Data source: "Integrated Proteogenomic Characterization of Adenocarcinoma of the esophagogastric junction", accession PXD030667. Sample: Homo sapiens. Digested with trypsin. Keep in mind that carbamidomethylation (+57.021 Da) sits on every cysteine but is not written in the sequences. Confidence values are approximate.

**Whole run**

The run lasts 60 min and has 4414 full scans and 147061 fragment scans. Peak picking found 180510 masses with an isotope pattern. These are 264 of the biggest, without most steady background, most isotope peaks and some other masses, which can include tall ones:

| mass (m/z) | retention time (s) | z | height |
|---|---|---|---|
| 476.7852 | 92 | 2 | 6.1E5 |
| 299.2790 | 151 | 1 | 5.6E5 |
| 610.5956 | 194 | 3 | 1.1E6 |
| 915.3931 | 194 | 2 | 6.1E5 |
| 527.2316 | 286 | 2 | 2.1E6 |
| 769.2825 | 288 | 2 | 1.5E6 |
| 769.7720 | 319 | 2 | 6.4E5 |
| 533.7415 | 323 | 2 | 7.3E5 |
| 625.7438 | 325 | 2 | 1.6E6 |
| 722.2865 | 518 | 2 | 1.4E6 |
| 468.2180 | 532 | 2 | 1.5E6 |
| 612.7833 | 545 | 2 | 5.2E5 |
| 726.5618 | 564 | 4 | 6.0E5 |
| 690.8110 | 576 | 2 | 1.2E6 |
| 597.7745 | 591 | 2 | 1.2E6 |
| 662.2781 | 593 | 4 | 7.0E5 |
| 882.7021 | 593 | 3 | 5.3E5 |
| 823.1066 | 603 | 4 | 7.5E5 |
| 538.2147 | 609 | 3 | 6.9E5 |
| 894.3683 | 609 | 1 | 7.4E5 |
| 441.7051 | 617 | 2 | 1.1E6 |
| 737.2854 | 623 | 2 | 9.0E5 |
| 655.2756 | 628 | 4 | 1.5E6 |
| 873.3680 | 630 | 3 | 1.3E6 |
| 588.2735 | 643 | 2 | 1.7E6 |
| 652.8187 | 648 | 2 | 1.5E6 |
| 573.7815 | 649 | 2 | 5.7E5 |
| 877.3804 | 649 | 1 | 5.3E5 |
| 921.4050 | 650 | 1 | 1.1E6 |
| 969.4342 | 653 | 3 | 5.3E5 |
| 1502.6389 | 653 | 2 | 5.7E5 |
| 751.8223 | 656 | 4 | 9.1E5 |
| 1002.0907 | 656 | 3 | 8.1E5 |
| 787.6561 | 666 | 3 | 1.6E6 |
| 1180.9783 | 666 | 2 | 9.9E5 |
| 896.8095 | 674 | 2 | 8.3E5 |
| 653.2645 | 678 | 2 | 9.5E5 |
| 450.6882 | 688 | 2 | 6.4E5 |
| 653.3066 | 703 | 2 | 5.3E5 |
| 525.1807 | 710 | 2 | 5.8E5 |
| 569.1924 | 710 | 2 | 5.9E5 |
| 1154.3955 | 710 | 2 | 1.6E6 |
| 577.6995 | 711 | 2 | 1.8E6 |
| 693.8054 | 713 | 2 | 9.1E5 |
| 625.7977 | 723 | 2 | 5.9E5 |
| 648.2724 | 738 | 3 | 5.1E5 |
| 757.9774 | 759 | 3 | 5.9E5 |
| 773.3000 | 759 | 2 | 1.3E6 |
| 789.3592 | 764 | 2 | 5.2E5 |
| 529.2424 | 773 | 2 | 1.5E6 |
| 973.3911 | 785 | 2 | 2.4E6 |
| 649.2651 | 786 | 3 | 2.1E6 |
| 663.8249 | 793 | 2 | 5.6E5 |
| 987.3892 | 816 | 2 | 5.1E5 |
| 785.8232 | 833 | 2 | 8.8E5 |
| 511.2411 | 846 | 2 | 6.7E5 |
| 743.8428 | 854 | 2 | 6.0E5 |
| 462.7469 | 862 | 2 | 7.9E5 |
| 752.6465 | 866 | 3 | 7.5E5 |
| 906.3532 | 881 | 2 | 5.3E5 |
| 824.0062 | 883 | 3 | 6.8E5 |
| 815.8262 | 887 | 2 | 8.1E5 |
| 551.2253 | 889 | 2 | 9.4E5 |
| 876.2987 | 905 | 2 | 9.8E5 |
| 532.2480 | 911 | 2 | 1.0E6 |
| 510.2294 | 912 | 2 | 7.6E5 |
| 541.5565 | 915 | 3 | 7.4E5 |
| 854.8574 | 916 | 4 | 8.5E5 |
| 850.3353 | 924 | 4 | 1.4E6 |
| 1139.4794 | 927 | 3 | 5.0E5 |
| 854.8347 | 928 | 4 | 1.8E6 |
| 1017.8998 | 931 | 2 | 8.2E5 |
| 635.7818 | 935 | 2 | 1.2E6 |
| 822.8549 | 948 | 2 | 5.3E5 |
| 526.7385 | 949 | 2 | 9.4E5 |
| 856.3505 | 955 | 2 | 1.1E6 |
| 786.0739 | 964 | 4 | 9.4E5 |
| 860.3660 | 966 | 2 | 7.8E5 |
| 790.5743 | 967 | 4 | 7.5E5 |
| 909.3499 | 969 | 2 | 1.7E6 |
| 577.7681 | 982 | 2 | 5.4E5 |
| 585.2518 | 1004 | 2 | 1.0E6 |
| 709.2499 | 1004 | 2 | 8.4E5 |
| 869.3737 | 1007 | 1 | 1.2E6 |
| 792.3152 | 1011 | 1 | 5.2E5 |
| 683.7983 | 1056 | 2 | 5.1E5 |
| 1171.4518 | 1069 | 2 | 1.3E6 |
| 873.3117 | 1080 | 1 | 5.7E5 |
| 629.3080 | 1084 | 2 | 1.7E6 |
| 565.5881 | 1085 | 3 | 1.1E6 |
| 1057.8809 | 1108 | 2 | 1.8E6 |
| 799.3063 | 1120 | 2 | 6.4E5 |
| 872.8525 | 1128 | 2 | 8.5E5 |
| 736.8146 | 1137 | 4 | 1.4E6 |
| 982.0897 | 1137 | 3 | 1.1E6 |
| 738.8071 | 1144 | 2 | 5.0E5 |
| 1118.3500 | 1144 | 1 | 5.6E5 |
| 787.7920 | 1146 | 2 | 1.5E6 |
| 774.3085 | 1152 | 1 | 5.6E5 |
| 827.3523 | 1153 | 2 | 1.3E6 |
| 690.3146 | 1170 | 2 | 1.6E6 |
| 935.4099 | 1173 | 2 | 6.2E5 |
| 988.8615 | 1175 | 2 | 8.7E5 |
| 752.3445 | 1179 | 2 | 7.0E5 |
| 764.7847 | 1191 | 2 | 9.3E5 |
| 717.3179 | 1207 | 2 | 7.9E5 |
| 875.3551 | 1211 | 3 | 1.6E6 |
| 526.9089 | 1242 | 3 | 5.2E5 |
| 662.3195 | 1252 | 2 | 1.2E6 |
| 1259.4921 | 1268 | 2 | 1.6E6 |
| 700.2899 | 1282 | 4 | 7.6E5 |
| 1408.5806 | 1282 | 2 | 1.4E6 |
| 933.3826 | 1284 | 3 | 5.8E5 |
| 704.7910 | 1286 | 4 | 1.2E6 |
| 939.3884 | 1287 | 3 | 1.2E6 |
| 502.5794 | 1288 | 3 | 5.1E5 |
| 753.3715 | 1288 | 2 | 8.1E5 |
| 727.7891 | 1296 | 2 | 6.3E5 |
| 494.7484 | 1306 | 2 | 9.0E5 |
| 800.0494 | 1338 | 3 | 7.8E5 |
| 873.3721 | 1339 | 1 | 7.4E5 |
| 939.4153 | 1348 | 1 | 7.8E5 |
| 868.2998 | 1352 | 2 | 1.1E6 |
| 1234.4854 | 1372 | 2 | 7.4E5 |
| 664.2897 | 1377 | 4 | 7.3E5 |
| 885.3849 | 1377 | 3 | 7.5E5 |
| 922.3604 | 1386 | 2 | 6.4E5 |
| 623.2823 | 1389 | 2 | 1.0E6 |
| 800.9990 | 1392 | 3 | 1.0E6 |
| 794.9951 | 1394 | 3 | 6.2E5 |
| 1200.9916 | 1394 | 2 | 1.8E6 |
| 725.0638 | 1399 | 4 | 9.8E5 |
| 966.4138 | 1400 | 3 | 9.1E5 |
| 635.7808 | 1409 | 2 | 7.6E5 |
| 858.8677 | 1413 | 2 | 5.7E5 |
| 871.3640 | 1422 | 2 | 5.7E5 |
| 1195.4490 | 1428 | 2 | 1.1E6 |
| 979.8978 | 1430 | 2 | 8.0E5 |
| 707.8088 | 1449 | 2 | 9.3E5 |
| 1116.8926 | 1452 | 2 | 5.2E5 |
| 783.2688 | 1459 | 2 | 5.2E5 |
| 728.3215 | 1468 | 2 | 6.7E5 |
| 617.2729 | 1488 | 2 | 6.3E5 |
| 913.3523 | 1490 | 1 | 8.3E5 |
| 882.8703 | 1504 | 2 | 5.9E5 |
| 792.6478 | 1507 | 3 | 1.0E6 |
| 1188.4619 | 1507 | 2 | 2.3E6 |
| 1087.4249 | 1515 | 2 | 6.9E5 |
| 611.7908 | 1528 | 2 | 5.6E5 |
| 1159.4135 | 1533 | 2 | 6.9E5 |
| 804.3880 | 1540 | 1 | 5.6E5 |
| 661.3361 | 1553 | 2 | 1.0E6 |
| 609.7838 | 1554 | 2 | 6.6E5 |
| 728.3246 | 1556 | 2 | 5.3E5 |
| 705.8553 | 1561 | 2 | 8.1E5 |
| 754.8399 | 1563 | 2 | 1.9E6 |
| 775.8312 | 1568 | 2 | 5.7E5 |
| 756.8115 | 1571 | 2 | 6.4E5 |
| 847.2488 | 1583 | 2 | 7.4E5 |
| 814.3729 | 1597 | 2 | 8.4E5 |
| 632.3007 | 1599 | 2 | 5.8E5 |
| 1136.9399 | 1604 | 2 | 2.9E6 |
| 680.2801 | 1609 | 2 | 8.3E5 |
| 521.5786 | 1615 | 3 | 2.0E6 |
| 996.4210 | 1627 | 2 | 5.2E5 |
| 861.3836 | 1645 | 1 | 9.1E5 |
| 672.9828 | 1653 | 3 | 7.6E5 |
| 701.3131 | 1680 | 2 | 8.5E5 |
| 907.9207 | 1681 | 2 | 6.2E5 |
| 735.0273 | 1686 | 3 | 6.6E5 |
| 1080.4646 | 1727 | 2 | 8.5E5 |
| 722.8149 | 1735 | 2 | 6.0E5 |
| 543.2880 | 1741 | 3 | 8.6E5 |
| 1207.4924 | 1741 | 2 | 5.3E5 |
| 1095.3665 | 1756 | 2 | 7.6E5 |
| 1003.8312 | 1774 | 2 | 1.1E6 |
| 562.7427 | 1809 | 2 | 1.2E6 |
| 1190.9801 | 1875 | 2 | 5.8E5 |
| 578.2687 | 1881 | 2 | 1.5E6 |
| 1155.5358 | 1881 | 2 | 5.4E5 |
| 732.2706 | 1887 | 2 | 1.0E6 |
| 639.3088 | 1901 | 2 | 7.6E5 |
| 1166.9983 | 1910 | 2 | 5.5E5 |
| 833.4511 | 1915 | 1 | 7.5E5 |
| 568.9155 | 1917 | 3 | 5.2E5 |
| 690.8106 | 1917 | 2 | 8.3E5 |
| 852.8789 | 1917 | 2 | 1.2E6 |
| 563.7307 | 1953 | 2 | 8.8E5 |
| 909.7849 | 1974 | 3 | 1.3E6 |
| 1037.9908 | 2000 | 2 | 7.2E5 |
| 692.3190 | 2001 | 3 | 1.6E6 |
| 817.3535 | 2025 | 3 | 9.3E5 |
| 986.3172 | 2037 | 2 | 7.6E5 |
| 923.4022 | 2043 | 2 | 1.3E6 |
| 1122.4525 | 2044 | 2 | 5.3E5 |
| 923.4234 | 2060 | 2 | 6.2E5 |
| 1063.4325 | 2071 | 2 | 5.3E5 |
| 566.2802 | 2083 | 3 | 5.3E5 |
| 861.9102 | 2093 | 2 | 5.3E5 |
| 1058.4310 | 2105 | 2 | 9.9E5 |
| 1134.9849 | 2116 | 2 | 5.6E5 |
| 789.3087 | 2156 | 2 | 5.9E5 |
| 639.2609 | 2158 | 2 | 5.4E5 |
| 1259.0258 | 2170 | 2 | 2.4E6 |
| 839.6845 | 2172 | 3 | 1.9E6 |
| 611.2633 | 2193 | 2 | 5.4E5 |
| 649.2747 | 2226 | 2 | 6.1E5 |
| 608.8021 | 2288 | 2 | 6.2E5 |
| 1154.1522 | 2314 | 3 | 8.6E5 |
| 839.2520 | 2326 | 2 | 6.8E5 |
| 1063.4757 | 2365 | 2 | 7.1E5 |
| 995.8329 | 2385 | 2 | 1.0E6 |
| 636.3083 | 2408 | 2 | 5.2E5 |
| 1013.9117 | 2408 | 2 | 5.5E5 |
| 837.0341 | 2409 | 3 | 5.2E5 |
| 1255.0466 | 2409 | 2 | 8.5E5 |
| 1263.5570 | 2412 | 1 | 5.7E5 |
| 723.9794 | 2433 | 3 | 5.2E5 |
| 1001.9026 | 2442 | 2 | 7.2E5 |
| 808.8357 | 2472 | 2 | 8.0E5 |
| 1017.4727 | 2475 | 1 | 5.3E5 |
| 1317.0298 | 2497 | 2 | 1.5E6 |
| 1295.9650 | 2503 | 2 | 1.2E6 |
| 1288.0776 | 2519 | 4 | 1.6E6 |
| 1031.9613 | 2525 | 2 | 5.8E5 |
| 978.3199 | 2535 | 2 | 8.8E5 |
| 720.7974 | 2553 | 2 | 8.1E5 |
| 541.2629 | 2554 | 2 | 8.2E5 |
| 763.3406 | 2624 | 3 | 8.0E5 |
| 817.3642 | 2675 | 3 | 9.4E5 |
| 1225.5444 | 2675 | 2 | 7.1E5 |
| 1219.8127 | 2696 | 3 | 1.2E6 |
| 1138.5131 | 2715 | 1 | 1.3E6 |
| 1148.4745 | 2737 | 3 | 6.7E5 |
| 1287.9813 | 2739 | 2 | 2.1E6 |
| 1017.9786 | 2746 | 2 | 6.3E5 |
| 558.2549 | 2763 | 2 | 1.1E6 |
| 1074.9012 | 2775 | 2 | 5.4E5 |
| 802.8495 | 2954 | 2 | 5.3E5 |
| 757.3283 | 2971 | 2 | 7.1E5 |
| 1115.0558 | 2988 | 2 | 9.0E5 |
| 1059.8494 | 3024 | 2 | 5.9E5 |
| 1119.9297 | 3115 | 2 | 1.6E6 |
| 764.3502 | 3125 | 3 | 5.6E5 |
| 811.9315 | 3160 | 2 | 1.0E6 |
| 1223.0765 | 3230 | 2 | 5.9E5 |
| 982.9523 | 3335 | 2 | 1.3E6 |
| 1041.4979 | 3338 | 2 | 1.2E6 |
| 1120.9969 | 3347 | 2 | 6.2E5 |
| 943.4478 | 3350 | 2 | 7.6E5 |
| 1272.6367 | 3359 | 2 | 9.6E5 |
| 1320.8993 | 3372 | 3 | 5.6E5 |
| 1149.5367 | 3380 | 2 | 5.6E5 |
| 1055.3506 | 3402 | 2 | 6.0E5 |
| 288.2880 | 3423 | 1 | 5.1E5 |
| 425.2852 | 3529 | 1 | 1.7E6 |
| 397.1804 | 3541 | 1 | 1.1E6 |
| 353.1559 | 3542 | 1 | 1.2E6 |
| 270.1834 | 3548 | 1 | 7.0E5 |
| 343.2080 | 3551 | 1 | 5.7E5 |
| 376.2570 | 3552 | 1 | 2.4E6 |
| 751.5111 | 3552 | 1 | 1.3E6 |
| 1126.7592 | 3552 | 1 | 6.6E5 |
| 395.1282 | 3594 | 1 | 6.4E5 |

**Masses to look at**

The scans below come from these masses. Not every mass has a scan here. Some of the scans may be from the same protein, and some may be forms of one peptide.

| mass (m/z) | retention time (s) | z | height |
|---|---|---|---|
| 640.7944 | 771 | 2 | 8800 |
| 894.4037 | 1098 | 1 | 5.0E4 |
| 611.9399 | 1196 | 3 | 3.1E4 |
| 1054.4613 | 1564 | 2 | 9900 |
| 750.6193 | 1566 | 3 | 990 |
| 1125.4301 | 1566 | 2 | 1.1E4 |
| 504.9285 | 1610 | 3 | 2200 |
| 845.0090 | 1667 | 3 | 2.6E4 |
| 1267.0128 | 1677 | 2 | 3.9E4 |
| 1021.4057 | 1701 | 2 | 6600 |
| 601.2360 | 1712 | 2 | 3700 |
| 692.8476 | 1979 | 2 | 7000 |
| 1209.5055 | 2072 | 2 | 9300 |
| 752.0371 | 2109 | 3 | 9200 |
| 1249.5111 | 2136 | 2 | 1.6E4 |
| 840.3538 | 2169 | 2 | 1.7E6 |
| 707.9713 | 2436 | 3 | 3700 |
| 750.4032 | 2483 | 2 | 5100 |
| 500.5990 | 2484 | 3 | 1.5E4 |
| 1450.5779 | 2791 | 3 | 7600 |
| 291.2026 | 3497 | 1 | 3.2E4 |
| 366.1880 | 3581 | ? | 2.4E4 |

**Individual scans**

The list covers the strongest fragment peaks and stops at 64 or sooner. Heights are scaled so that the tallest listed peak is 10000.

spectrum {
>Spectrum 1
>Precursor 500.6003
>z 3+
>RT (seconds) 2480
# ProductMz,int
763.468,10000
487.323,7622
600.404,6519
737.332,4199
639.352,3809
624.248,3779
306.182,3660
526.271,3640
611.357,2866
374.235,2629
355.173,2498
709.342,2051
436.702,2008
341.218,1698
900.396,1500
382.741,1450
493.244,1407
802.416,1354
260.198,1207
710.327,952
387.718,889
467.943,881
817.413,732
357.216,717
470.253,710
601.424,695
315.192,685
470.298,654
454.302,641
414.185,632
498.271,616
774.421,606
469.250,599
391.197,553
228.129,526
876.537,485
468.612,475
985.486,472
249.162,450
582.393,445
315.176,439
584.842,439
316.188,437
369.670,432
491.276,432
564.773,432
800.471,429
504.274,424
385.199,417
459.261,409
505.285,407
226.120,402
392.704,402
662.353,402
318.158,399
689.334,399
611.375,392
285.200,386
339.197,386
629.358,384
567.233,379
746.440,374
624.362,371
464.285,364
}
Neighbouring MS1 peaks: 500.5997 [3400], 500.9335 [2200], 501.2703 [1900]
Ranking:
1) RKS[+79.9663]DGIYIINLK (confident)
Labelled peaks: y2+ = 260.198; y3+ = 374.235; y4+ = 487.323; y5+ = 600.404; y6+ = 763.468; b2+ = 285.200; b4+ = 567.233; b5+ = 624.248; b6+ = 737.332; b7+ = 900.396; y3-NH3+ = 357.216; y4-NH3+ = 470.298; y6-NH3+ = 746.440; b4-H3PO4+ = 469.250; b5-H3PO4+ = 526.271; b6-H3PO4+ = 639.352; b7-H3PO4+ = 802.416; a6+ = 709.342; precursor-H3PO4+++ = 467.943; IIN internal = 341.218; IINL internal = 454.302

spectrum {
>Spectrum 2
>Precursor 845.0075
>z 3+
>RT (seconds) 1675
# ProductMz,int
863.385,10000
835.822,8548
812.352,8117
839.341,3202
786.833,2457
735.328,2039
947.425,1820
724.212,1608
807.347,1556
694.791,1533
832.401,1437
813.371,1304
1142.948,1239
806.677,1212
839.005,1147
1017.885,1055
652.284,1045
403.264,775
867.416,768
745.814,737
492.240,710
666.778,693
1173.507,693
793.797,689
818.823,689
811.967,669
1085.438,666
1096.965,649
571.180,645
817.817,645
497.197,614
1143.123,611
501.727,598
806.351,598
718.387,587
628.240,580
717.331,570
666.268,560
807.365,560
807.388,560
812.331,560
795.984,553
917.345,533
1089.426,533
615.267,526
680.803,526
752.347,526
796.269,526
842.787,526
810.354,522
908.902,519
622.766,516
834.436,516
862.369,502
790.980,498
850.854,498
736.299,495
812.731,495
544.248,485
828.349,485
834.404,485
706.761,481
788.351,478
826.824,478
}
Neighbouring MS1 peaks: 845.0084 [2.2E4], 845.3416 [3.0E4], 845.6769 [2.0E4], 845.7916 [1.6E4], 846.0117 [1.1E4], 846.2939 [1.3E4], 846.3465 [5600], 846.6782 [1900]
Ranking:
1) FTDKDQQPSGS[+79.9663]EGEDDDAEAALK (probable)
2) FTDKDQQPS[+79.9663]GSEGEDDDAEAALK (unlikely)
The peaks do not settle the modification site.
Labelled peaks, assuming the first: y8+ = 832.401; y9+ = 947.425; y16++ = 835.822; y20++ = 1085.438; y21++ = 1142.948; y22+++ = 795.984; b4+ = 492.240; b6+ = 735.328; b7+ = 863.385; b14++ = 793.797; y12-H2O++ = 622.766; y13-NH3++ = 706.761; y14-H3PO4++ = 694.791; y16-H3PO4++ = 786.833; y16-H2O++ = 826.824; y17-H3PO4++ = 850.854; b11-H3PO4+ = 1173.507; b17-H3PO4++ = 917.345; precursor-H3PO4+++ = 812.352; precursor-H2O+++ = 839.005; precursor-NH3+++ = 839.341

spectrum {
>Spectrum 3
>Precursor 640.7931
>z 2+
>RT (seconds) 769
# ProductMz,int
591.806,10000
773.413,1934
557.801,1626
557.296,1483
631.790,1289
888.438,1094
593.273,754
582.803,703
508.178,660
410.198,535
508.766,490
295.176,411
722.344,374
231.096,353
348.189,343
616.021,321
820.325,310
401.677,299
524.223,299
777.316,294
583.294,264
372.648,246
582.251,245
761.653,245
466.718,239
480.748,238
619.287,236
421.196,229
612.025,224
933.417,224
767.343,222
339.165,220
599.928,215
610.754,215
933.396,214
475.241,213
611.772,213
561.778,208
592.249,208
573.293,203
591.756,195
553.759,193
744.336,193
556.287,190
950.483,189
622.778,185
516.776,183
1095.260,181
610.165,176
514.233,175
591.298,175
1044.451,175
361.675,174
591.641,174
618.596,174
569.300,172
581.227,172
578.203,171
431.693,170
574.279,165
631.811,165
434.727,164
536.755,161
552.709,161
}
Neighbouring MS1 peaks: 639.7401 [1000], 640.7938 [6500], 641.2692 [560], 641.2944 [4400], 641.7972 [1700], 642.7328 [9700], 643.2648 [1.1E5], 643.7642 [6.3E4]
Ranking:
1) S[+79.9663]PKDPSQLNSK (confident)
Labelled peaks: y3+ = 348.189; y7+ = 773.413; y8+ = 888.438; y9++ = 508.766; y10++ = 557.296; b4+ = 508.178; b7+ = 820.325; b8+ = 933.417; b9++ = 524.223; b3-H3PO4+ = 295.176; b4-H3PO4+ = 410.198; b7-H3PO4+ = 722.344; b7-H3PO4++ = 361.675; b9-H3PO4++ = 475.241; precursor-H3PO4++ = 591.806; precursor-H2O++ = 631.790; y10++ M+1 = 557.801

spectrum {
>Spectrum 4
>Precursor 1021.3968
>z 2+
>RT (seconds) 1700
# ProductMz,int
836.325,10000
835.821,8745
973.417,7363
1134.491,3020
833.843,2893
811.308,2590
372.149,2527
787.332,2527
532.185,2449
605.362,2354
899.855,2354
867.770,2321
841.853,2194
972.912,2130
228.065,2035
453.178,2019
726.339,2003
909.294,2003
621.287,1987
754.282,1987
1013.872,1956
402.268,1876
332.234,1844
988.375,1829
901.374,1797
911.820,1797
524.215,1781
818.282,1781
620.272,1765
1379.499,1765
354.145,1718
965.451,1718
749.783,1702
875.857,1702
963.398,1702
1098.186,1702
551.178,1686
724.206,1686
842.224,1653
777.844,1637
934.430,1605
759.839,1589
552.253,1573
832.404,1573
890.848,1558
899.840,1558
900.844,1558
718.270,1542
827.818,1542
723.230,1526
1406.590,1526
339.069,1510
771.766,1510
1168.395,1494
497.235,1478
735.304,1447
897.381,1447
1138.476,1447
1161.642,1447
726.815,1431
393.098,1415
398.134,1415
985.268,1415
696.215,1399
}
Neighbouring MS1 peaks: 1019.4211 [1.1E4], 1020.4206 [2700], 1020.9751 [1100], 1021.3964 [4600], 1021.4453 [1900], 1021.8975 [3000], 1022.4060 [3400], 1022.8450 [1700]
Ranking:
1) DQQPS[+79.9663]GSEGEDDDAEAALK (likely)
2) DQQPSGS[+79.9663]EGEDDDAEAALK (unlikely)
The peaks do not settle the modification site.
Labelled peaks, assuming the first: y4+ = 402.268; y8+ = 832.404; y14+ = 1406.590; y16++ = 835.821; y17++ = 899.855; b3+ = 372.149; b8+ = 909.294; y17-H2O++ = 890.848; b8-H3PO4+ = 811.308; y16++ M+1 = 836.325

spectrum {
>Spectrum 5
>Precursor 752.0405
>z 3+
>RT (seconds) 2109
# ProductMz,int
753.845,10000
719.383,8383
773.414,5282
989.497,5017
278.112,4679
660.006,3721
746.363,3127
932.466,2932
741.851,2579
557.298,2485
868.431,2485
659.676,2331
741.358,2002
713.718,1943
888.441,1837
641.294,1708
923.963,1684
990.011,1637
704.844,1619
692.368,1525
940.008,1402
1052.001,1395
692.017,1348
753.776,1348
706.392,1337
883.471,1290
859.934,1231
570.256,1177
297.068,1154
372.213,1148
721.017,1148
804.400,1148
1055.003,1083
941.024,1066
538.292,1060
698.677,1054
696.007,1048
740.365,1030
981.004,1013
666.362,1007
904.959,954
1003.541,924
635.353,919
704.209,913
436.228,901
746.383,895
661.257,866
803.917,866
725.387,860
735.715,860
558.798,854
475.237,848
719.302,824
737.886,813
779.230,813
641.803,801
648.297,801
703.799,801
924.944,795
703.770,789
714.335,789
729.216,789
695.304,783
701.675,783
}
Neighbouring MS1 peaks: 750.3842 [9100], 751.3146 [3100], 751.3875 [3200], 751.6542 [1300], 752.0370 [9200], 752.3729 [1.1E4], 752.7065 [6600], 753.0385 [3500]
Compared with scan 3, the neutral mass is about 973.53 Da heavier. Recurring here: scan 3's y7+, y8+ and y10++.
Ranking:
1) YNLQEVVKS[+79.9663]PKDPSQLNSK (probable)
Labelled peaks: y7+ = 773.414; y8+ = 888.441; y10++ = 557.298; y12++ = 704.844; y14++ = 803.917; y15++ = 868.431; y16++ = 932.466; y17+++ = 659.676; b2+ = 278.112; b5+ = 648.297; b12++ = 741.358; y16-H3PO4++ = 883.471; y17-H3PO4++ = 940.008; b12-H3PO4++ = 692.368; precursor-H3PO4+++ = 719.383; precursor-NH3+++ = 746.363; y17+++ M+1 = 660.006

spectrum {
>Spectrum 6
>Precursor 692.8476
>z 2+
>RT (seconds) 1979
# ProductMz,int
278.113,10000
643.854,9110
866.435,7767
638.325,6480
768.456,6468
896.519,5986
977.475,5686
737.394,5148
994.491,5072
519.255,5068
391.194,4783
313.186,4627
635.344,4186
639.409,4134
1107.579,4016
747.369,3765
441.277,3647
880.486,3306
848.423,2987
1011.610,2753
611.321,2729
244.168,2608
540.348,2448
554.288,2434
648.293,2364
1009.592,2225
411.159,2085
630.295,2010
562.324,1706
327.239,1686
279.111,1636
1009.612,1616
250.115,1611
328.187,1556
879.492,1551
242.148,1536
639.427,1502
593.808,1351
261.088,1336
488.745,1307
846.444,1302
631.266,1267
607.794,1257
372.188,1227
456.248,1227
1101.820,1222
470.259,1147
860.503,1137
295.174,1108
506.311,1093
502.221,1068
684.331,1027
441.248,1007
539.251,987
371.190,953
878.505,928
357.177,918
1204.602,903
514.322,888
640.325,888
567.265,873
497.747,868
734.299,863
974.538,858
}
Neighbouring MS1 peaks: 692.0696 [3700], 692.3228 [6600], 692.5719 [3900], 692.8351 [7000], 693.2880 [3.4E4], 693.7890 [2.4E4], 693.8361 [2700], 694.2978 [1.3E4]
Against scan 5, this peptide measures about 869.42 Da lighter. Recurring here: scan 5's b2+ and b5+. Shifted by that mass, divided by the ion's charge: that scan's y16++ to 497.747 (y8++ here).
Ranking:
1) YNLQEVVKS[+79.9663]PK (confident)
Labelled peaks: y2+ = 244.168; y3+ = 411.159; y4+ = 539.251; y5+ = 638.325; y6+ = 737.394; y7+ = 866.435; y8+ = 994.491; y8++ = 497.747; y9+ = 1107.579; y9++ = 554.288; y10++ = 611.321; b2+ = 278.113; b3+ = 391.194; b4+ = 519.255; b5+ = 648.293; b6+ = 747.369; b7+ = 846.444; b8+ = 974.538; y3-H3PO4+ = 313.186; y4-H3PO4+ = 441.277; y5-H3PO4+ = 540.348; y6-H3PO4+ = 639.427; y7-H3PO4+ = 768.456; y7-H2O+ = 848.423; y8-H3PO4+ = 896.519; y8-NH3+ = 977.475; y8-H2O++ = 488.745; y9-H3PO4+ = 1009.612; y10-NH3+ = 1204.602; y10-H3PO4++ = 562.324; b2-NH3+ = 261.088; b4-NH3+ = 502.221; b5-H2O+ = 630.295; b5-NH3+ = 631.266; a2+ = 250.115; precursor-H3PO4++ = 643.854; precursor-NH3++ = 684.331; LQ internal = 242.148; VVK internal = 327.239; EVV internal = 328.187; QEV internal = 357.177; LQE internal = 371.190; LQEV internal = 470.259

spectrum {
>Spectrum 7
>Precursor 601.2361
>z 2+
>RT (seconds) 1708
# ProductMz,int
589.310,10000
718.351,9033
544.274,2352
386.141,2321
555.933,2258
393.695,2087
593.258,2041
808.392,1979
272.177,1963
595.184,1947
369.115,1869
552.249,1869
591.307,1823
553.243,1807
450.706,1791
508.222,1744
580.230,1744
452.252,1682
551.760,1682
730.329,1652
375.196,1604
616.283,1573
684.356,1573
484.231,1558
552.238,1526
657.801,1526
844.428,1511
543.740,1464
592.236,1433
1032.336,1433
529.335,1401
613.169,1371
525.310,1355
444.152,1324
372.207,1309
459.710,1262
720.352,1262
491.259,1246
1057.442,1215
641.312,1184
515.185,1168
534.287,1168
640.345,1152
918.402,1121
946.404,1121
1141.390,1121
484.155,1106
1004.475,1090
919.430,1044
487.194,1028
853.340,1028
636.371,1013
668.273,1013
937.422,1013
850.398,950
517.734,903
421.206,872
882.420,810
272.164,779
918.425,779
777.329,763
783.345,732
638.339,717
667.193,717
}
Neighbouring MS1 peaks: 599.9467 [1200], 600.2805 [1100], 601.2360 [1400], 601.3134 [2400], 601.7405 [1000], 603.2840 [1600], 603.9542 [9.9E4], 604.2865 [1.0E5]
Ranking:
1) ANS[+79.9663]MEGLM[+15.9949]PR (probable)
Labelled peaks: y5+ = 589.310; y6+ = 718.351; b5+ = 613.169; y5-CH4SO+ = 525.310; y8-H3PO4+ = 918.425; y8-H3PO4++ = 459.710; b5-H3PO4+ = 515.185; precursor-H3PO4++ = 552.249; precursor-H2O++ = 592.236

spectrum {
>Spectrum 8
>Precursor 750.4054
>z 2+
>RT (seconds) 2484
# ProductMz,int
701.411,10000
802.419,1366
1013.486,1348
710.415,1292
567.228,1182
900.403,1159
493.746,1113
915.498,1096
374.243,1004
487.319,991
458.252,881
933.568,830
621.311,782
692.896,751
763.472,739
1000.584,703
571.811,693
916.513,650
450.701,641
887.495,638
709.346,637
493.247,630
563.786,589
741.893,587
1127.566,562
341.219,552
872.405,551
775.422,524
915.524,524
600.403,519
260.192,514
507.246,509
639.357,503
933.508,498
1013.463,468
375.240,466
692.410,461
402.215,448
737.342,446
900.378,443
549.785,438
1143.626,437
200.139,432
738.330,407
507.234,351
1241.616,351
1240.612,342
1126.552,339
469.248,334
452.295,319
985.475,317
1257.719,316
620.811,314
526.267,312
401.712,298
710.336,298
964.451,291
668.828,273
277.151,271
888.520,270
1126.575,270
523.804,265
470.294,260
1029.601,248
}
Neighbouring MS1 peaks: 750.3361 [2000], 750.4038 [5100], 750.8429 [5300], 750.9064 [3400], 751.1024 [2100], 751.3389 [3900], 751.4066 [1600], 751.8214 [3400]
The same neutral mass as scan 1, at another charge and at about the same time. Recurring here: that scan's b4+, b6+, b7+, y2+, y3+, y4+, y5+ and y6+.
Ranking:
1) RKS[+79.9663]DGIYIINLK (confident)
Labelled peaks: y2+ = 260.192; y3+ = 374.243; y4+ = 487.319; y5+ = 600.403; y6+ = 763.472; y8+ = 933.568; b4+ = 567.228; b6+ = 737.342; b7+ = 900.403; b7++ = 450.701; b8+ = 1013.486; b8++ = 507.246; b9+ = 1126.575; b9++ = 563.786; b10+ = 1240.612; b10++ = 620.811; y4-NH3+ = 470.294; b4-H3PO4+ = 469.248; b5-H3PO4+ = 526.267; b6-H3PO4+ = 639.357; b7-H3PO4+ = 802.419; b7-H3PO4++ = 401.712; b8-H3PO4+ = 915.498; b8-H3PO4++ = 458.252; b10-H3PO4++ = 571.811; b11-NH3++ = 668.828; a6+ = 709.346; a7+ = 872.405; precursor-H3PO4++ = 701.411; precursor-NH3++ = 741.893; IIN internal = 341.219; b10+ M+1 = 1241.616

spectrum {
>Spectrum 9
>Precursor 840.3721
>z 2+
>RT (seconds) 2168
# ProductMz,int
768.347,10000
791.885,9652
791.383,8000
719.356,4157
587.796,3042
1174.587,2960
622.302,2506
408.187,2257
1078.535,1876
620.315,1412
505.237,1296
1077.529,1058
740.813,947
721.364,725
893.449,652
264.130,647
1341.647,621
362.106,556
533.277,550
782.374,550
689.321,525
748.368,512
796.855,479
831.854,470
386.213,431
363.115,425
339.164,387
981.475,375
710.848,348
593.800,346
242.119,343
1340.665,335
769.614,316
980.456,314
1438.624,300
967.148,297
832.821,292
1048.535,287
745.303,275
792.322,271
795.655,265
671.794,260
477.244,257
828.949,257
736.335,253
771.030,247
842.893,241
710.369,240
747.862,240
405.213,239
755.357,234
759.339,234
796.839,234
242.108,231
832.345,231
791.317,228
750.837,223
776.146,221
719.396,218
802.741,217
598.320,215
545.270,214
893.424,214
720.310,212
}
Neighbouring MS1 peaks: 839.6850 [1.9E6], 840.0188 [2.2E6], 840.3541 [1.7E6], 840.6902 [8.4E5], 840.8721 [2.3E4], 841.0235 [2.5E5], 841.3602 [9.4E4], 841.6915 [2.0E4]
Ranking:
1) SGPPS[+79.9663]PPSTATSFGGPR (confident)
Labelled peaks: y4+ = 386.213; y5+ = 533.277; y6+ = 620.315; y7+ = 721.364; y9+ = 893.449; y11+ = 1077.529; y12+ = 1174.587; y12++ = 587.796; y14+ = 1438.624; y15++ = 768.347; y16++ = 796.855; b4+ = 339.164; y13-H3PO4++ = 622.302; y14-H3PO4+ = 1340.665; y15-H3PO4++ = 719.356; y15-H2O++ = 759.339; y16-H3PO4++ = 747.862; b5-H3PO4+ = 408.187; b6-H3PO4+ = 505.237; b8-H3PO4+ = 689.321; precursor-H3PO4++ = 791.383; precursor-NH3++ = 831.854; precursor-H3PO4++ M+1 = 791.885

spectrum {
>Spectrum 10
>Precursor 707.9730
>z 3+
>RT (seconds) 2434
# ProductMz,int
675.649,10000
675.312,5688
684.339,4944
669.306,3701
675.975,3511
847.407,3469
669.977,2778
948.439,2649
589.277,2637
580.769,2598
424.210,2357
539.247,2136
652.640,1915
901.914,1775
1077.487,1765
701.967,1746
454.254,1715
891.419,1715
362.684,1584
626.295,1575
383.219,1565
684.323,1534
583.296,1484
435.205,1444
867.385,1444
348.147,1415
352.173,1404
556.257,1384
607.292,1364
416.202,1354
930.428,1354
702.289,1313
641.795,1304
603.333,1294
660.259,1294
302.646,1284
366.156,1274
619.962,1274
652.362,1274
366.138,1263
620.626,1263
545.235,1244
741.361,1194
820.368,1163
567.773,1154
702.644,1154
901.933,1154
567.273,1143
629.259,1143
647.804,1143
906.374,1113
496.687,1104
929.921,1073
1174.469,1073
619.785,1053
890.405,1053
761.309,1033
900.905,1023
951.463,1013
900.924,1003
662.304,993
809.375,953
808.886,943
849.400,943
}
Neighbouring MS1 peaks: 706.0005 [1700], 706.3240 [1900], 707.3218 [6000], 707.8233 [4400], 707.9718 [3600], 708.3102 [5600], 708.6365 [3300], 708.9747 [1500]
Ranking:
1) S[+79.9663]PGPSHPTFWTYTEAAHR (probable)
Labelled peaks: y3+ = 383.219; y4+ = 454.254; y5+ = 583.296; y6+ = 684.339; y7+ = 847.407; y7++ = 424.210; y8+ = 948.439; y9++ = 567.773; y13++ = 808.886; y15++ = 900.924; y16+++ = 619.962; b10+ = 1174.469; y8-H2O+ = 930.428; b9-H3PO4+ = 890.405; b11-H3PO4++ = 589.277; b11-H2O++ = 629.259; b13-H2O++ = 761.309; precursor-H3PO4+++ = 675.312; precursor-H2O+++ = 701.967; precursor-NH3+++ = 702.289; TFW internal = 435.205; precursor-H3PO4+++ M+1 = 675.649

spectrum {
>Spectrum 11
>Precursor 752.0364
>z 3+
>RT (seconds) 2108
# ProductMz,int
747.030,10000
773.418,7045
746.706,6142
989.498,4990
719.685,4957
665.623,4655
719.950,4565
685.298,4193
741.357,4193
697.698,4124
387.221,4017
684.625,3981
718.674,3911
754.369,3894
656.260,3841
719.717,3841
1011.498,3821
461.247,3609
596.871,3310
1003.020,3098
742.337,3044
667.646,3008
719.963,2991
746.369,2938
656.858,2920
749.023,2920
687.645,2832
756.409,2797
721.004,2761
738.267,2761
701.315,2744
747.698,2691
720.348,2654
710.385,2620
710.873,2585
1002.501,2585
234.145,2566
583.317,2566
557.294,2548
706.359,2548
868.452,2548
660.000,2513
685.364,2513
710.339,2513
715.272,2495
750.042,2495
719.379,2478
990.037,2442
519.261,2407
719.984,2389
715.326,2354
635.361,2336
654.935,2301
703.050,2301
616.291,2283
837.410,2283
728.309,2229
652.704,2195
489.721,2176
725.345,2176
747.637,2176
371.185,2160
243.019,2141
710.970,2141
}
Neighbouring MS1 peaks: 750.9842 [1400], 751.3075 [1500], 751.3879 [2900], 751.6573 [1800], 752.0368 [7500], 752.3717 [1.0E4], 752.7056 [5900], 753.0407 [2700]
Same precursor as scan 5 and at about the same time. The peaks in common include that scan's b12++, y7+ and y10++.
Ranking:
1) YNLQEVVKS[+79.9663]PKDPSQLNSK (probable)
Labelled peaks: y2+ = 234.145; y7+ = 773.418; y10++ = 557.294; y13++ = 754.369; b4+ = 519.261; b12++ = 741.357; precursor-H3PO4+++ = 719.379; precursor-NH3+++ = 746.369; precursor-H3PO4+++ M+1 = 719.717; precursor-NH3+++ M+1 = 746.706

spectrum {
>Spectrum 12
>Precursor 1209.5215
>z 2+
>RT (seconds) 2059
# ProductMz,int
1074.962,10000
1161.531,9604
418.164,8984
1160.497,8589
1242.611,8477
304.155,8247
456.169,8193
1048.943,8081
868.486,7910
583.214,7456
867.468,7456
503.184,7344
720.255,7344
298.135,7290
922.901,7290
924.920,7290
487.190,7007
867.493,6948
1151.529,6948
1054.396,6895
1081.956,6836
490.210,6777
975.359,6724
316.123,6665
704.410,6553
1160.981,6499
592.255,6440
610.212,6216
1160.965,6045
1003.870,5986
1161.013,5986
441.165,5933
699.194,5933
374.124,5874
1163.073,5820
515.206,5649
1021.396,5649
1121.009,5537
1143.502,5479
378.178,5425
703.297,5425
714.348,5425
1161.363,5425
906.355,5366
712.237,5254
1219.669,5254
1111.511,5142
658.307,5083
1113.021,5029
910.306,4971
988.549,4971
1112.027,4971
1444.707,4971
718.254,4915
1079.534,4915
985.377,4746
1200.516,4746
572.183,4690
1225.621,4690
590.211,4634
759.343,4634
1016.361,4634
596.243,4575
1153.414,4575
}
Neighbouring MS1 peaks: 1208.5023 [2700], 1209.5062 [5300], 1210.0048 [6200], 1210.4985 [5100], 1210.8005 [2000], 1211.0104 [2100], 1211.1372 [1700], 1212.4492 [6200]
Ranking:
1) DEEQSEADAGS[+79.9663]GPPTPGPTTLGPK (unlikely)
2) DEEQSEADAGSGPPT[+79.9663]PGPTTLGPK (unlikely)
The peaks do not settle the modification site.
Labelled peaks, assuming the first: y9+ = 867.493; y13+ = 1219.669; b3+ = 374.124; b6+ = 718.254; b9+ = 975.359; y23-NH3++ = 1143.502; b5-NH3+ = 572.183; precursor-H2O++ = 1200.516

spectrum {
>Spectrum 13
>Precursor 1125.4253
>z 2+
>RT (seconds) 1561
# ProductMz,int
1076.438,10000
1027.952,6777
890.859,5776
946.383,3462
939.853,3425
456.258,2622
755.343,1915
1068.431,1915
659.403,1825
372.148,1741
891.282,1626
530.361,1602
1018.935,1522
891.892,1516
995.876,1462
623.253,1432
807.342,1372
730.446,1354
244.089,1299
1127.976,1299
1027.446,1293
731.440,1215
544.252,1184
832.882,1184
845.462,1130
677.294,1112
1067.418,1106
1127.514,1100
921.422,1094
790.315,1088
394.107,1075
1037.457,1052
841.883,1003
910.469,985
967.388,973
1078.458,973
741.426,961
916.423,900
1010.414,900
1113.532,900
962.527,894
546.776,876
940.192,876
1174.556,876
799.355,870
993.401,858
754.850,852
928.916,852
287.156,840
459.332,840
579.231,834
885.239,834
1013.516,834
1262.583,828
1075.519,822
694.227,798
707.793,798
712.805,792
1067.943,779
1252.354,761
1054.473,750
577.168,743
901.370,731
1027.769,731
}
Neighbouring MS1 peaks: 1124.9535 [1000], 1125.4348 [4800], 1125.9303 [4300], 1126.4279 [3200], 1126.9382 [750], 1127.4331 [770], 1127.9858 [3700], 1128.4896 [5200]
Ranking:
1) DQQPS[+79.9663]GS[+79.9663]EGEDDDAEAALKK (confident)
Labelled peaks: y4+ = 459.332; y5+ = 530.361; y6+ = 659.403; y7+ = 730.446; y8+ = 845.462; y10+ = 1075.519; y17++ = 939.853; b2+ = 244.089; b3+ = 372.148; y17-H3PO4++ = 890.859; y19-H3PO4++ = 1018.935; b8-H3PO4+ = 891.282; precursor-H3PO4++ = 1076.438

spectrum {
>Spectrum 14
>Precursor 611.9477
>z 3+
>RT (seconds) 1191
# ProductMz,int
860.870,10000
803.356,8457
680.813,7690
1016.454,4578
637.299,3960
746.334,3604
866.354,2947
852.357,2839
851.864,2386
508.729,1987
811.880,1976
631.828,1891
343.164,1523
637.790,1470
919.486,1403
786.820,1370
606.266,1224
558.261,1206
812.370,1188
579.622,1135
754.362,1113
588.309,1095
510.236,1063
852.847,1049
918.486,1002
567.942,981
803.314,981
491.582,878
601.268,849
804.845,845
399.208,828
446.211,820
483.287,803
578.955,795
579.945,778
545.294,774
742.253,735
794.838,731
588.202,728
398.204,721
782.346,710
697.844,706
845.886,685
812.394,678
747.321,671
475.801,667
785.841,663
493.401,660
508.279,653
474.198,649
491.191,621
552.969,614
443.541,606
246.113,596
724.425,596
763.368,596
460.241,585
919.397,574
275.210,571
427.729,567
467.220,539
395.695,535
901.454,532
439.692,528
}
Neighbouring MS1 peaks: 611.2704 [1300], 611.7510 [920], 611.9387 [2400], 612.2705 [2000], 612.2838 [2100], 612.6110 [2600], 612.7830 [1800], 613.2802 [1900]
Ranking: not identified

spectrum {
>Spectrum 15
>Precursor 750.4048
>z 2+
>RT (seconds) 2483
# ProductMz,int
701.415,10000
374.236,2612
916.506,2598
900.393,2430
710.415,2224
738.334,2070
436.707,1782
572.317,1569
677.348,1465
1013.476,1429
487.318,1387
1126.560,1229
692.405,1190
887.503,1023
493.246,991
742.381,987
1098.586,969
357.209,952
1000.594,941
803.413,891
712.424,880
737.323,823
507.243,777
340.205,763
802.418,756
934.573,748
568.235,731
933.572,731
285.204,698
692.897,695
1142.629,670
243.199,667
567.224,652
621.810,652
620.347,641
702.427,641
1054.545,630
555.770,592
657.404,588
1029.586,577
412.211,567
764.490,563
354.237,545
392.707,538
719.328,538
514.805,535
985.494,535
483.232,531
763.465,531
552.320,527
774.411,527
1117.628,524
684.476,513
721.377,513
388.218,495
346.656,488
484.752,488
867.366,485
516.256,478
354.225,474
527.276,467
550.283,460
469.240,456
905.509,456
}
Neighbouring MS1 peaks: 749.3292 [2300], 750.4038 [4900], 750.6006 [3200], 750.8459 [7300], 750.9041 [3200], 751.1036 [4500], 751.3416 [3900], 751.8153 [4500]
Same precursor as scan 8 and at about the same time. Shared peaks include that scan's b7+, b8+, b8++, b9+, y3+, y4+, y6+ and y8+.
Ranking:
1) RKS[+79.9663]DGIYIINLK (confident)
Labelled peaks: y3+ = 374.236; y4+ = 487.318; y6+ = 763.465; y8+ = 933.572; b2+ = 285.204; b4+ = 567.224; b6+ = 737.323; b7+ = 900.393; b8+ = 1013.476; b8++ = 507.243; b9+ = 1126.560; b11++ = 677.348; y3-NH3+ = 357.209; y10-H3PO4+ = 1117.628; b3-H3PO4+ = 354.225; b4-H3PO4+ = 469.240; b6-H2O+ = 719.328; b7-H3PO4+ = 802.418; b10-H3PO4+ = 1142.629; precursor-H3PO4++ = 701.415; y8+ M+1 = 934.573

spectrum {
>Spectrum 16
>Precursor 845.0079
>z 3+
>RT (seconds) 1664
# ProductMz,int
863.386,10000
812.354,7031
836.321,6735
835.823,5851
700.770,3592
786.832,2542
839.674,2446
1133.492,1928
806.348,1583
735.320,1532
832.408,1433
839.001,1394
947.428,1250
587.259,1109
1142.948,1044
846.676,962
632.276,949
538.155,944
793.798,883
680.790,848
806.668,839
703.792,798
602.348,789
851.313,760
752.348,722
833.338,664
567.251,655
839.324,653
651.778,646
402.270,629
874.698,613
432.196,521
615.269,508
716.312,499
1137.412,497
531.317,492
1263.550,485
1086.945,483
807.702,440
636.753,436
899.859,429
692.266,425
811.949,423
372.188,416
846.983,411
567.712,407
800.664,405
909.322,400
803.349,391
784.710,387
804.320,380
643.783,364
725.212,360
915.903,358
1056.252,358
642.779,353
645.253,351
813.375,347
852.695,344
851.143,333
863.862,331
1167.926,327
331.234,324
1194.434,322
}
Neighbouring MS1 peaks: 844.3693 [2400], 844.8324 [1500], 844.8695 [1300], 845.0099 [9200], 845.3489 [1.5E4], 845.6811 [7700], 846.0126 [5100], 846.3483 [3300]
The same precursor as scan 2 and at about the same time. A modification may sit on another residue here, which would move the fragments between the two sites. Shared peaks include that scan's b6+, b7+, b14++, y8+, y9+, y16++ and y21++.
Ranking:
1) FTDKDQQPS[+79.9663]GSEGEDDDAEAALK (possible)
2) FTDKDQQPSGS[+79.9663]EGEDDDAEAALK (possible)
The peaks do not settle the modification site.
Labelled peaks, assuming the first: y3+ = 331.234; y4+ = 402.270; y5+ = 531.317; y6+ = 602.348; y8+ = 832.408; y9+ = 947.428; y11+ = 1133.492; y11++ = 567.251; y14++ = 703.792; y16++ = 835.823; y17++ = 899.859; y21++ = 1142.948; b6+ = 735.320; b7+ = 863.386; b7++ = 432.196; b12++ = 700.770; b14++ = 793.798; b15++ = 851.313; b21++ = 1137.412; y16-H3PO4++ = 786.832; b11-H3PO4++ = 587.259; b12-H3PO4++ = 651.778; b12-NH3++ = 692.266; precursor-H3PO4+++ = 812.354; precursor-H2O+++ = 839.001; precursor-NH3+++ = 839.324; KDQ internal = 372.188; PS[+79.9663]GSE internal = 538.155; y16++ M+1 = 836.321

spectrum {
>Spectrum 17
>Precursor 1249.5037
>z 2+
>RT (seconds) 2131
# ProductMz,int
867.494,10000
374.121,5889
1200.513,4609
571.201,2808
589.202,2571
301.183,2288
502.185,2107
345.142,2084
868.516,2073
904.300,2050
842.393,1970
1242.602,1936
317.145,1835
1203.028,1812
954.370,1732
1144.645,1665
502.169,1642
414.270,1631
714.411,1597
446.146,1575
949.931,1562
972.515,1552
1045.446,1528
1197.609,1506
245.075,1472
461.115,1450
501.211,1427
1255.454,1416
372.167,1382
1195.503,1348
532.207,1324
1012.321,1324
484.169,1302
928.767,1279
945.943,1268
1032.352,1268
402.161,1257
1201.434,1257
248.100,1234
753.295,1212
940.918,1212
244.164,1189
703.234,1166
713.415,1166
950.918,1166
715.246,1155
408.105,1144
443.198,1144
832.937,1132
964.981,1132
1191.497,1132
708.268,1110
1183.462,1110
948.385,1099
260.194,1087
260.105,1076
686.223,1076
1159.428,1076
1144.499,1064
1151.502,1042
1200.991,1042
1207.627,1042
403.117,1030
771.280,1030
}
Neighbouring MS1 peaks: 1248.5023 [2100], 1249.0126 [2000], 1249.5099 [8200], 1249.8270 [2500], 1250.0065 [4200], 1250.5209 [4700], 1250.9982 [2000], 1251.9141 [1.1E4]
Ranking:
1) DEEQSEADAGS[+79.9663]GPPT[+79.9663]PGPTTLGPK (probable)
2) DEEQS[+79.9663]EADAGSGPPT[+79.9663]PGPTTLGPK (unlikely)
The peaks do not settle the modification site.
Labelled peaks, assuming the first: y2+ = 244.164; y3+ = 301.183; y4+ = 414.270; y7+ = 713.415; y9+ = 867.494; y12+ = 1242.602; b2+ = 245.075; b3+ = 374.121; b4+ = 502.185; b5+ = 589.202; b8+ = 904.300; b10+ = 1032.352; y12-H3PO4+ = 1144.645; y20-H3PO4++ = 949.931; y23-NH3++ = 1183.462; b4-H2O+ = 484.169; b5-H2O+ = 571.201; b7-H2O+ = 771.280; b13-H3PO4+ = 1255.454; precursor-H3PO4++ = 1200.513

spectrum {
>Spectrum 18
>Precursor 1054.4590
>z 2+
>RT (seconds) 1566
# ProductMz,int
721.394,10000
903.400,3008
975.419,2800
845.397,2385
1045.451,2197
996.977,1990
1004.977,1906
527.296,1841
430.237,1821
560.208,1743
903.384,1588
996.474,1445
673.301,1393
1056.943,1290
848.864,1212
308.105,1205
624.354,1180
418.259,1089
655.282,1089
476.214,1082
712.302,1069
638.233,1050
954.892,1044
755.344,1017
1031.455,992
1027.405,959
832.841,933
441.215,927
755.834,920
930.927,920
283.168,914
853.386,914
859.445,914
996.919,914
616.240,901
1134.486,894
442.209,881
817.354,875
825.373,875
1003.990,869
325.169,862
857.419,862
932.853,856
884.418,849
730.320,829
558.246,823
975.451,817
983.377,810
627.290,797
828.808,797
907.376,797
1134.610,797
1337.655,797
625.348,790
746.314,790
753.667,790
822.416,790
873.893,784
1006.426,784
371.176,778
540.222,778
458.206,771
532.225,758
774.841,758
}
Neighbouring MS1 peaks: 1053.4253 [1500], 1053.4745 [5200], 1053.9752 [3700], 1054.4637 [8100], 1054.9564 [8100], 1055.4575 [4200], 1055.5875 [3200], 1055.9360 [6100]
Ranking:
1) AGSSPCLGSSSAASS[+79.9663]PPPPASR (possible)
2) AGSSPCLGSSSAAS[+79.9663]SPPPPASR (unlikely)
3) AGSSPCLGSSS[+79.9663]AASSPPPPASR (unlikely)
4) AGSSPCLGSS[+79.9663]SAASSPPPPASR (unlikely)
The peaks do not settle the modification site.
Labelled peaks, assuming the first: y4+ = 430.237; y5+ = 527.296; y6+ = 624.354; y7+ = 721.394; y9+ = 975.419; y16++ = 774.841; y18++ = 903.400; b6+ = 560.208; b7+ = 673.301; b8+ = 730.320; b9+ = 817.354; y15-H3PO4+ = 1337.655; b7-H2O+ = 655.282; b8-H2O+ = 712.302; precursor-H2O++ = 1045.451; PCL internal = 371.176; SPCL internal = 458.206

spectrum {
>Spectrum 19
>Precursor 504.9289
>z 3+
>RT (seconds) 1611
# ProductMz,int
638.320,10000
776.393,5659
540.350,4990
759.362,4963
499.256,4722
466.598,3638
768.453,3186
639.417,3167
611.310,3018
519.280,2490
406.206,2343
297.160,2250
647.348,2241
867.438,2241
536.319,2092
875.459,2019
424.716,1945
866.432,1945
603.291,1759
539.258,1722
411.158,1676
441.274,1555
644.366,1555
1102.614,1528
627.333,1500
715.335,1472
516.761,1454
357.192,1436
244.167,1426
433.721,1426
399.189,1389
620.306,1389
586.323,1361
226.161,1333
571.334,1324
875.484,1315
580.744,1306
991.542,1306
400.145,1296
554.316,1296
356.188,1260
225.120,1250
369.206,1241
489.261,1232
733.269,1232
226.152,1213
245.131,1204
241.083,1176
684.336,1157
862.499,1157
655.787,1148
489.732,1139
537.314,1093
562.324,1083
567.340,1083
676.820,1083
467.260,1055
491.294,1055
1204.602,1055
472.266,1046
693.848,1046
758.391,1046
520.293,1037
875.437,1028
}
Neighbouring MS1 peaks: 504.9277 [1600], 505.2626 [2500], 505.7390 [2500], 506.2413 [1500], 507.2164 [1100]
Against scan 6, the neutral mass is about 128.08 Da heavier. Recurring here: scan 6's y2+, y3+, y4+, y5+, y7+ and y10++. Moved by the same mass: that scan's b2+ to 406.206 (b3+ here), b4+ to 647.348 (b5+ here), b5+ to 776.393 (b6+ here), b6+ to 875.459 (b7+ here), b8+ to 1102.614 (b9+ here).
Ranking:
1) KYNLQEVVKS[+79.9663]PK (confident)
Labelled peaks: y2+ = 244.167; y3+ = 411.158; y4+ = 539.258; y5+ = 638.320; y6++ = 369.206; y7+ = 866.432; y7++ = 433.721; y10++ = 611.310; b3+ = 406.206; b5+ = 647.348; b6+ = 776.393; b7+ = 875.459; b9+ = 1102.614; y4-H3PO4+ = 441.274; y5-H3PO4+ = 540.350; y5-H2O+ = 620.306; y6-H3PO4+ = 639.417; y7-H3PO4+ = 768.453; y7-H2O++ = 424.716; y10-NH3+ = 1204.602; y10-H3PO4++ = 562.324; y11-NH3++ = 684.336; b6-H2O+ = 758.391; b6-NH3+ = 759.362; b10-H3PO4++ = 586.323; precursor-H3PO4+++ = 472.266; precursor-NH3+++ = 499.256

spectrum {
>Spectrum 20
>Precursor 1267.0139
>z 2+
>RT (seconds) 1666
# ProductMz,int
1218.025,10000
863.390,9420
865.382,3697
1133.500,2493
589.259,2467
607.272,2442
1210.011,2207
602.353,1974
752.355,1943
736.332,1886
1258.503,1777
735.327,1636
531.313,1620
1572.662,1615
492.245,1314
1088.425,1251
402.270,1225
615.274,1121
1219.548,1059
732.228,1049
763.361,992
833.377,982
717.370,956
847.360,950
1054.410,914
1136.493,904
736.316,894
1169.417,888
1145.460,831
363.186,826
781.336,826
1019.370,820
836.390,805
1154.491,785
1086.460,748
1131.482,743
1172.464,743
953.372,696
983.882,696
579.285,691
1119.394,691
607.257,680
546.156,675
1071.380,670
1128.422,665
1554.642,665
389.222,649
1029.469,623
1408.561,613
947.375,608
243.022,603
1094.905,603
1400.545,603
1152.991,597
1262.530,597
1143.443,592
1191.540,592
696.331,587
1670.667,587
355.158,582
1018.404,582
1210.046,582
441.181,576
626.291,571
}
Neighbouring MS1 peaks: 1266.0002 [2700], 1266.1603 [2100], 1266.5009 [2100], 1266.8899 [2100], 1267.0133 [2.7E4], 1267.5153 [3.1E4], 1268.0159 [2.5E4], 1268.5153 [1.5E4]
The same neutral mass as scan 2, at another charge and at about the same time. A modification may sit on another residue here, which would move the fragments between the two sites. Shared peaks include scan 2's b4+, b6+ and b7+.
Ranking:
1) FTDKDQQPS[+79.9663]GSEGEDDDAEAALK (likely)
2) FTDKDQQPSGS[+79.9663]EGEDDDAEAALK (unlikely)
The peaks do not settle the modification site.
Labelled peaks, assuming the first: y4+ = 402.270; y5+ = 531.313; y6+ = 602.353; y7+ = 717.370; y11+ = 1133.500; y12+ = 1262.530; y16+ = 1670.667; b4+ = 492.245; b5+ = 607.272; b6+ = 735.327; b7+ = 863.390; b12+ = 1400.545; y16-H3PO4+ = 1572.662; b5-H2O+ = 589.259; b9-H3PO4+ = 1029.469; b21-H3PO4++ = 1088.425; b21-H2O++ = 1128.422; precursor-H3PO4++ = 1218.025; precursor-NH3++ = 1258.503

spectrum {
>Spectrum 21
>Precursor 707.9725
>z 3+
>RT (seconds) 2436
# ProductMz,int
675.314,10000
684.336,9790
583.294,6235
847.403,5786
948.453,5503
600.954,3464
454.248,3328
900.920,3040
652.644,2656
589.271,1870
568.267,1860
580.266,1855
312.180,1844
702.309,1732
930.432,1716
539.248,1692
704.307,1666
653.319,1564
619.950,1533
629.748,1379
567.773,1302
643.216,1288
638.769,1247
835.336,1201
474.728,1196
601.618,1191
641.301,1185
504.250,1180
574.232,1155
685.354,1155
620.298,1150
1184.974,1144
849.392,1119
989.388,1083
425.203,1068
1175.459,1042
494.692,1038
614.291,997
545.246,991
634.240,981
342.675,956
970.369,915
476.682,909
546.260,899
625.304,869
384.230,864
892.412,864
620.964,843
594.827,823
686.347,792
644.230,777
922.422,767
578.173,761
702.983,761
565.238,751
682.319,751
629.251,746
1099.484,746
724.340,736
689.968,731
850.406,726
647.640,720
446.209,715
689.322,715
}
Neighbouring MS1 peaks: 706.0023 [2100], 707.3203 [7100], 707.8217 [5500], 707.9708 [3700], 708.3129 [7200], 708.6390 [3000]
Same precursor as scan 10 and at about the same time. Recurring here: scan 10's y4+, y5+, y6+, y7+, y8+, y9++ and y15++.
Ranking:
1) S[+79.9663]PGPSHPTFWTYTEAAHR (probable)
Labelled peaks: y2+ = 312.180; y4+ = 454.248; y5+ = 583.294; y6+ = 684.336; y6++ = 342.675; y7+ = 847.403; y8+ = 948.453; y8++ = 474.728; y9++ = 567.773; y10++ = 641.301; y15++ = 900.920; y15+++ = 600.954; b6+ = 643.216; b9++ = 494.692; y8-H2O+ = 930.432; y15-NH3++ = 892.412; b6-H3PO4+ = 545.246; b9-H2O+ = 970.369; b11-H3PO4++ = 589.271; b11-H2O++ = 629.251; precursor-H3PO4+++ = 675.314; precursor-NH3+++ = 702.309

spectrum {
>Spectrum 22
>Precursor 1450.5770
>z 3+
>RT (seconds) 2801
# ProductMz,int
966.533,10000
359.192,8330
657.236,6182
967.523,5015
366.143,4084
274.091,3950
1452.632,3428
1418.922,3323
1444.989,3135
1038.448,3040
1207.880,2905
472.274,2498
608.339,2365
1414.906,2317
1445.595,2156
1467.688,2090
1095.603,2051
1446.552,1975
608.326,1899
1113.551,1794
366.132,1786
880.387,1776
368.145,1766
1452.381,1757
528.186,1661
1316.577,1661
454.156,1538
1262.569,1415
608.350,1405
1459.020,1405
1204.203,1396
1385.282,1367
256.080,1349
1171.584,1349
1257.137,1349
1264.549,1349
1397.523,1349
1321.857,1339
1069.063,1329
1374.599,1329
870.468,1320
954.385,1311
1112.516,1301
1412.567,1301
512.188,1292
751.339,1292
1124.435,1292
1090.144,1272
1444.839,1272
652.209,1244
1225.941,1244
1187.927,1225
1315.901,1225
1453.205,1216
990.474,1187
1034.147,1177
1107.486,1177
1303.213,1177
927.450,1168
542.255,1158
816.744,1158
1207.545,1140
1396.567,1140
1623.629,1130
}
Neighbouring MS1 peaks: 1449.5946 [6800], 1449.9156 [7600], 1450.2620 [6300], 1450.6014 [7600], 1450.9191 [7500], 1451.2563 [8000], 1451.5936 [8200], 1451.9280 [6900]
Ranking: unassigned

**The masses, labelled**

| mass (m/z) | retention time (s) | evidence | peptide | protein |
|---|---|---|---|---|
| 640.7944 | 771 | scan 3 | S[+79.9663]PKDPSQLNSK | THUMPD1 |
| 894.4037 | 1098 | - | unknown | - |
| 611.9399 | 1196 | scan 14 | unknown | - |
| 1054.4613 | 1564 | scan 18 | AGSSPCLGSSSAASS[+79.9663]PPPPASR (site uncertain) | SRCAP |
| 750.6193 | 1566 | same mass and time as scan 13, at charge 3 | DQQPS[+79.9663]GS[+79.9663]EGEDDDAEAALKK | THUMPD1 |
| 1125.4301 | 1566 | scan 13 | DQQPS[+79.9663]GS[+79.9663]EGEDDDAEAALKK | THUMPD1 |
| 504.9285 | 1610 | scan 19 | KYNLQEVVKS[+79.9663]PK | THUMPD1 |
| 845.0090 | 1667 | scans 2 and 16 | FTDKDQQPSGS[+79.9663]EGEDDDAEAALK (site uncertain) | THUMPD1 |
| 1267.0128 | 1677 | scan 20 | FTDKDQQPS[+79.9663]GSEGEDDDAEAALK (site uncertain) | THUMPD1 |
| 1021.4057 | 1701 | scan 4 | DQQPS[+79.9663]GSEGEDDDAEAALK (site uncertain) | THUMPD1 |
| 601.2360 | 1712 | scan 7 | ANS[+79.9663]MEGLM[+15.9949]PR | ADCY6 |
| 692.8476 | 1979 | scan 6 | YNLQEVVKS[+79.9663]PK | THUMPD1 |
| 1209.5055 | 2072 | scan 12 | DEEQSEADAGS[+79.9663]GPPTPGPTTLGPK (only a guess) | SRCAP, if the peptide is right |
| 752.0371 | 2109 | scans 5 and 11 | YNLQEVVKS[+79.9663]PKDPSQLNSK | THUMPD1 |
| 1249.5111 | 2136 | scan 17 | DEEQSEADAGS[+79.9663]GPPT[+79.9663]PGPTTLGPK (site uncertain) | SRCAP |
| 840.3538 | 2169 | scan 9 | SGPPS[+79.9663]PPSTATSFGGPR | SRCAP |
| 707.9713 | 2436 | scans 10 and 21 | S[+79.9663]PGPSHPTFWTYTEAAHR | SRCAP |
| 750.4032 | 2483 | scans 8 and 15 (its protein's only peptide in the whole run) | RKS[+79.9663]DGIYIINLK | RPSA2 (or a close relative) (rests on one peptide) |
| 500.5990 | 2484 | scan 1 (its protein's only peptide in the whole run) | RKS[+79.9663]DGIYIINLK | RPSA2 (or a close relative) (rests on one peptide) |
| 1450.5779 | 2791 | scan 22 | unknown | - |
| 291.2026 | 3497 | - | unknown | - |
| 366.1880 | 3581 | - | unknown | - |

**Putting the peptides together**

- Scans 2, 3, 4, 5, 6, 11, 13, 16, 19 and 20: 7 peptides of THUMP domain-containing protein 1 (THUMPD1, Q9NXG2). These scans cover residues 78-101 and 261-280 of its 353 residues.
- Scans 9, 10, 17, 18 and 21: 4 peptides of Helicase SRCAP (SRCAP, Q6ZRS2). These scans cover residues 260-281, 558-581, 1855-1871 and 1940-1957 of its 3230 residues. Scan 12 may belong here too.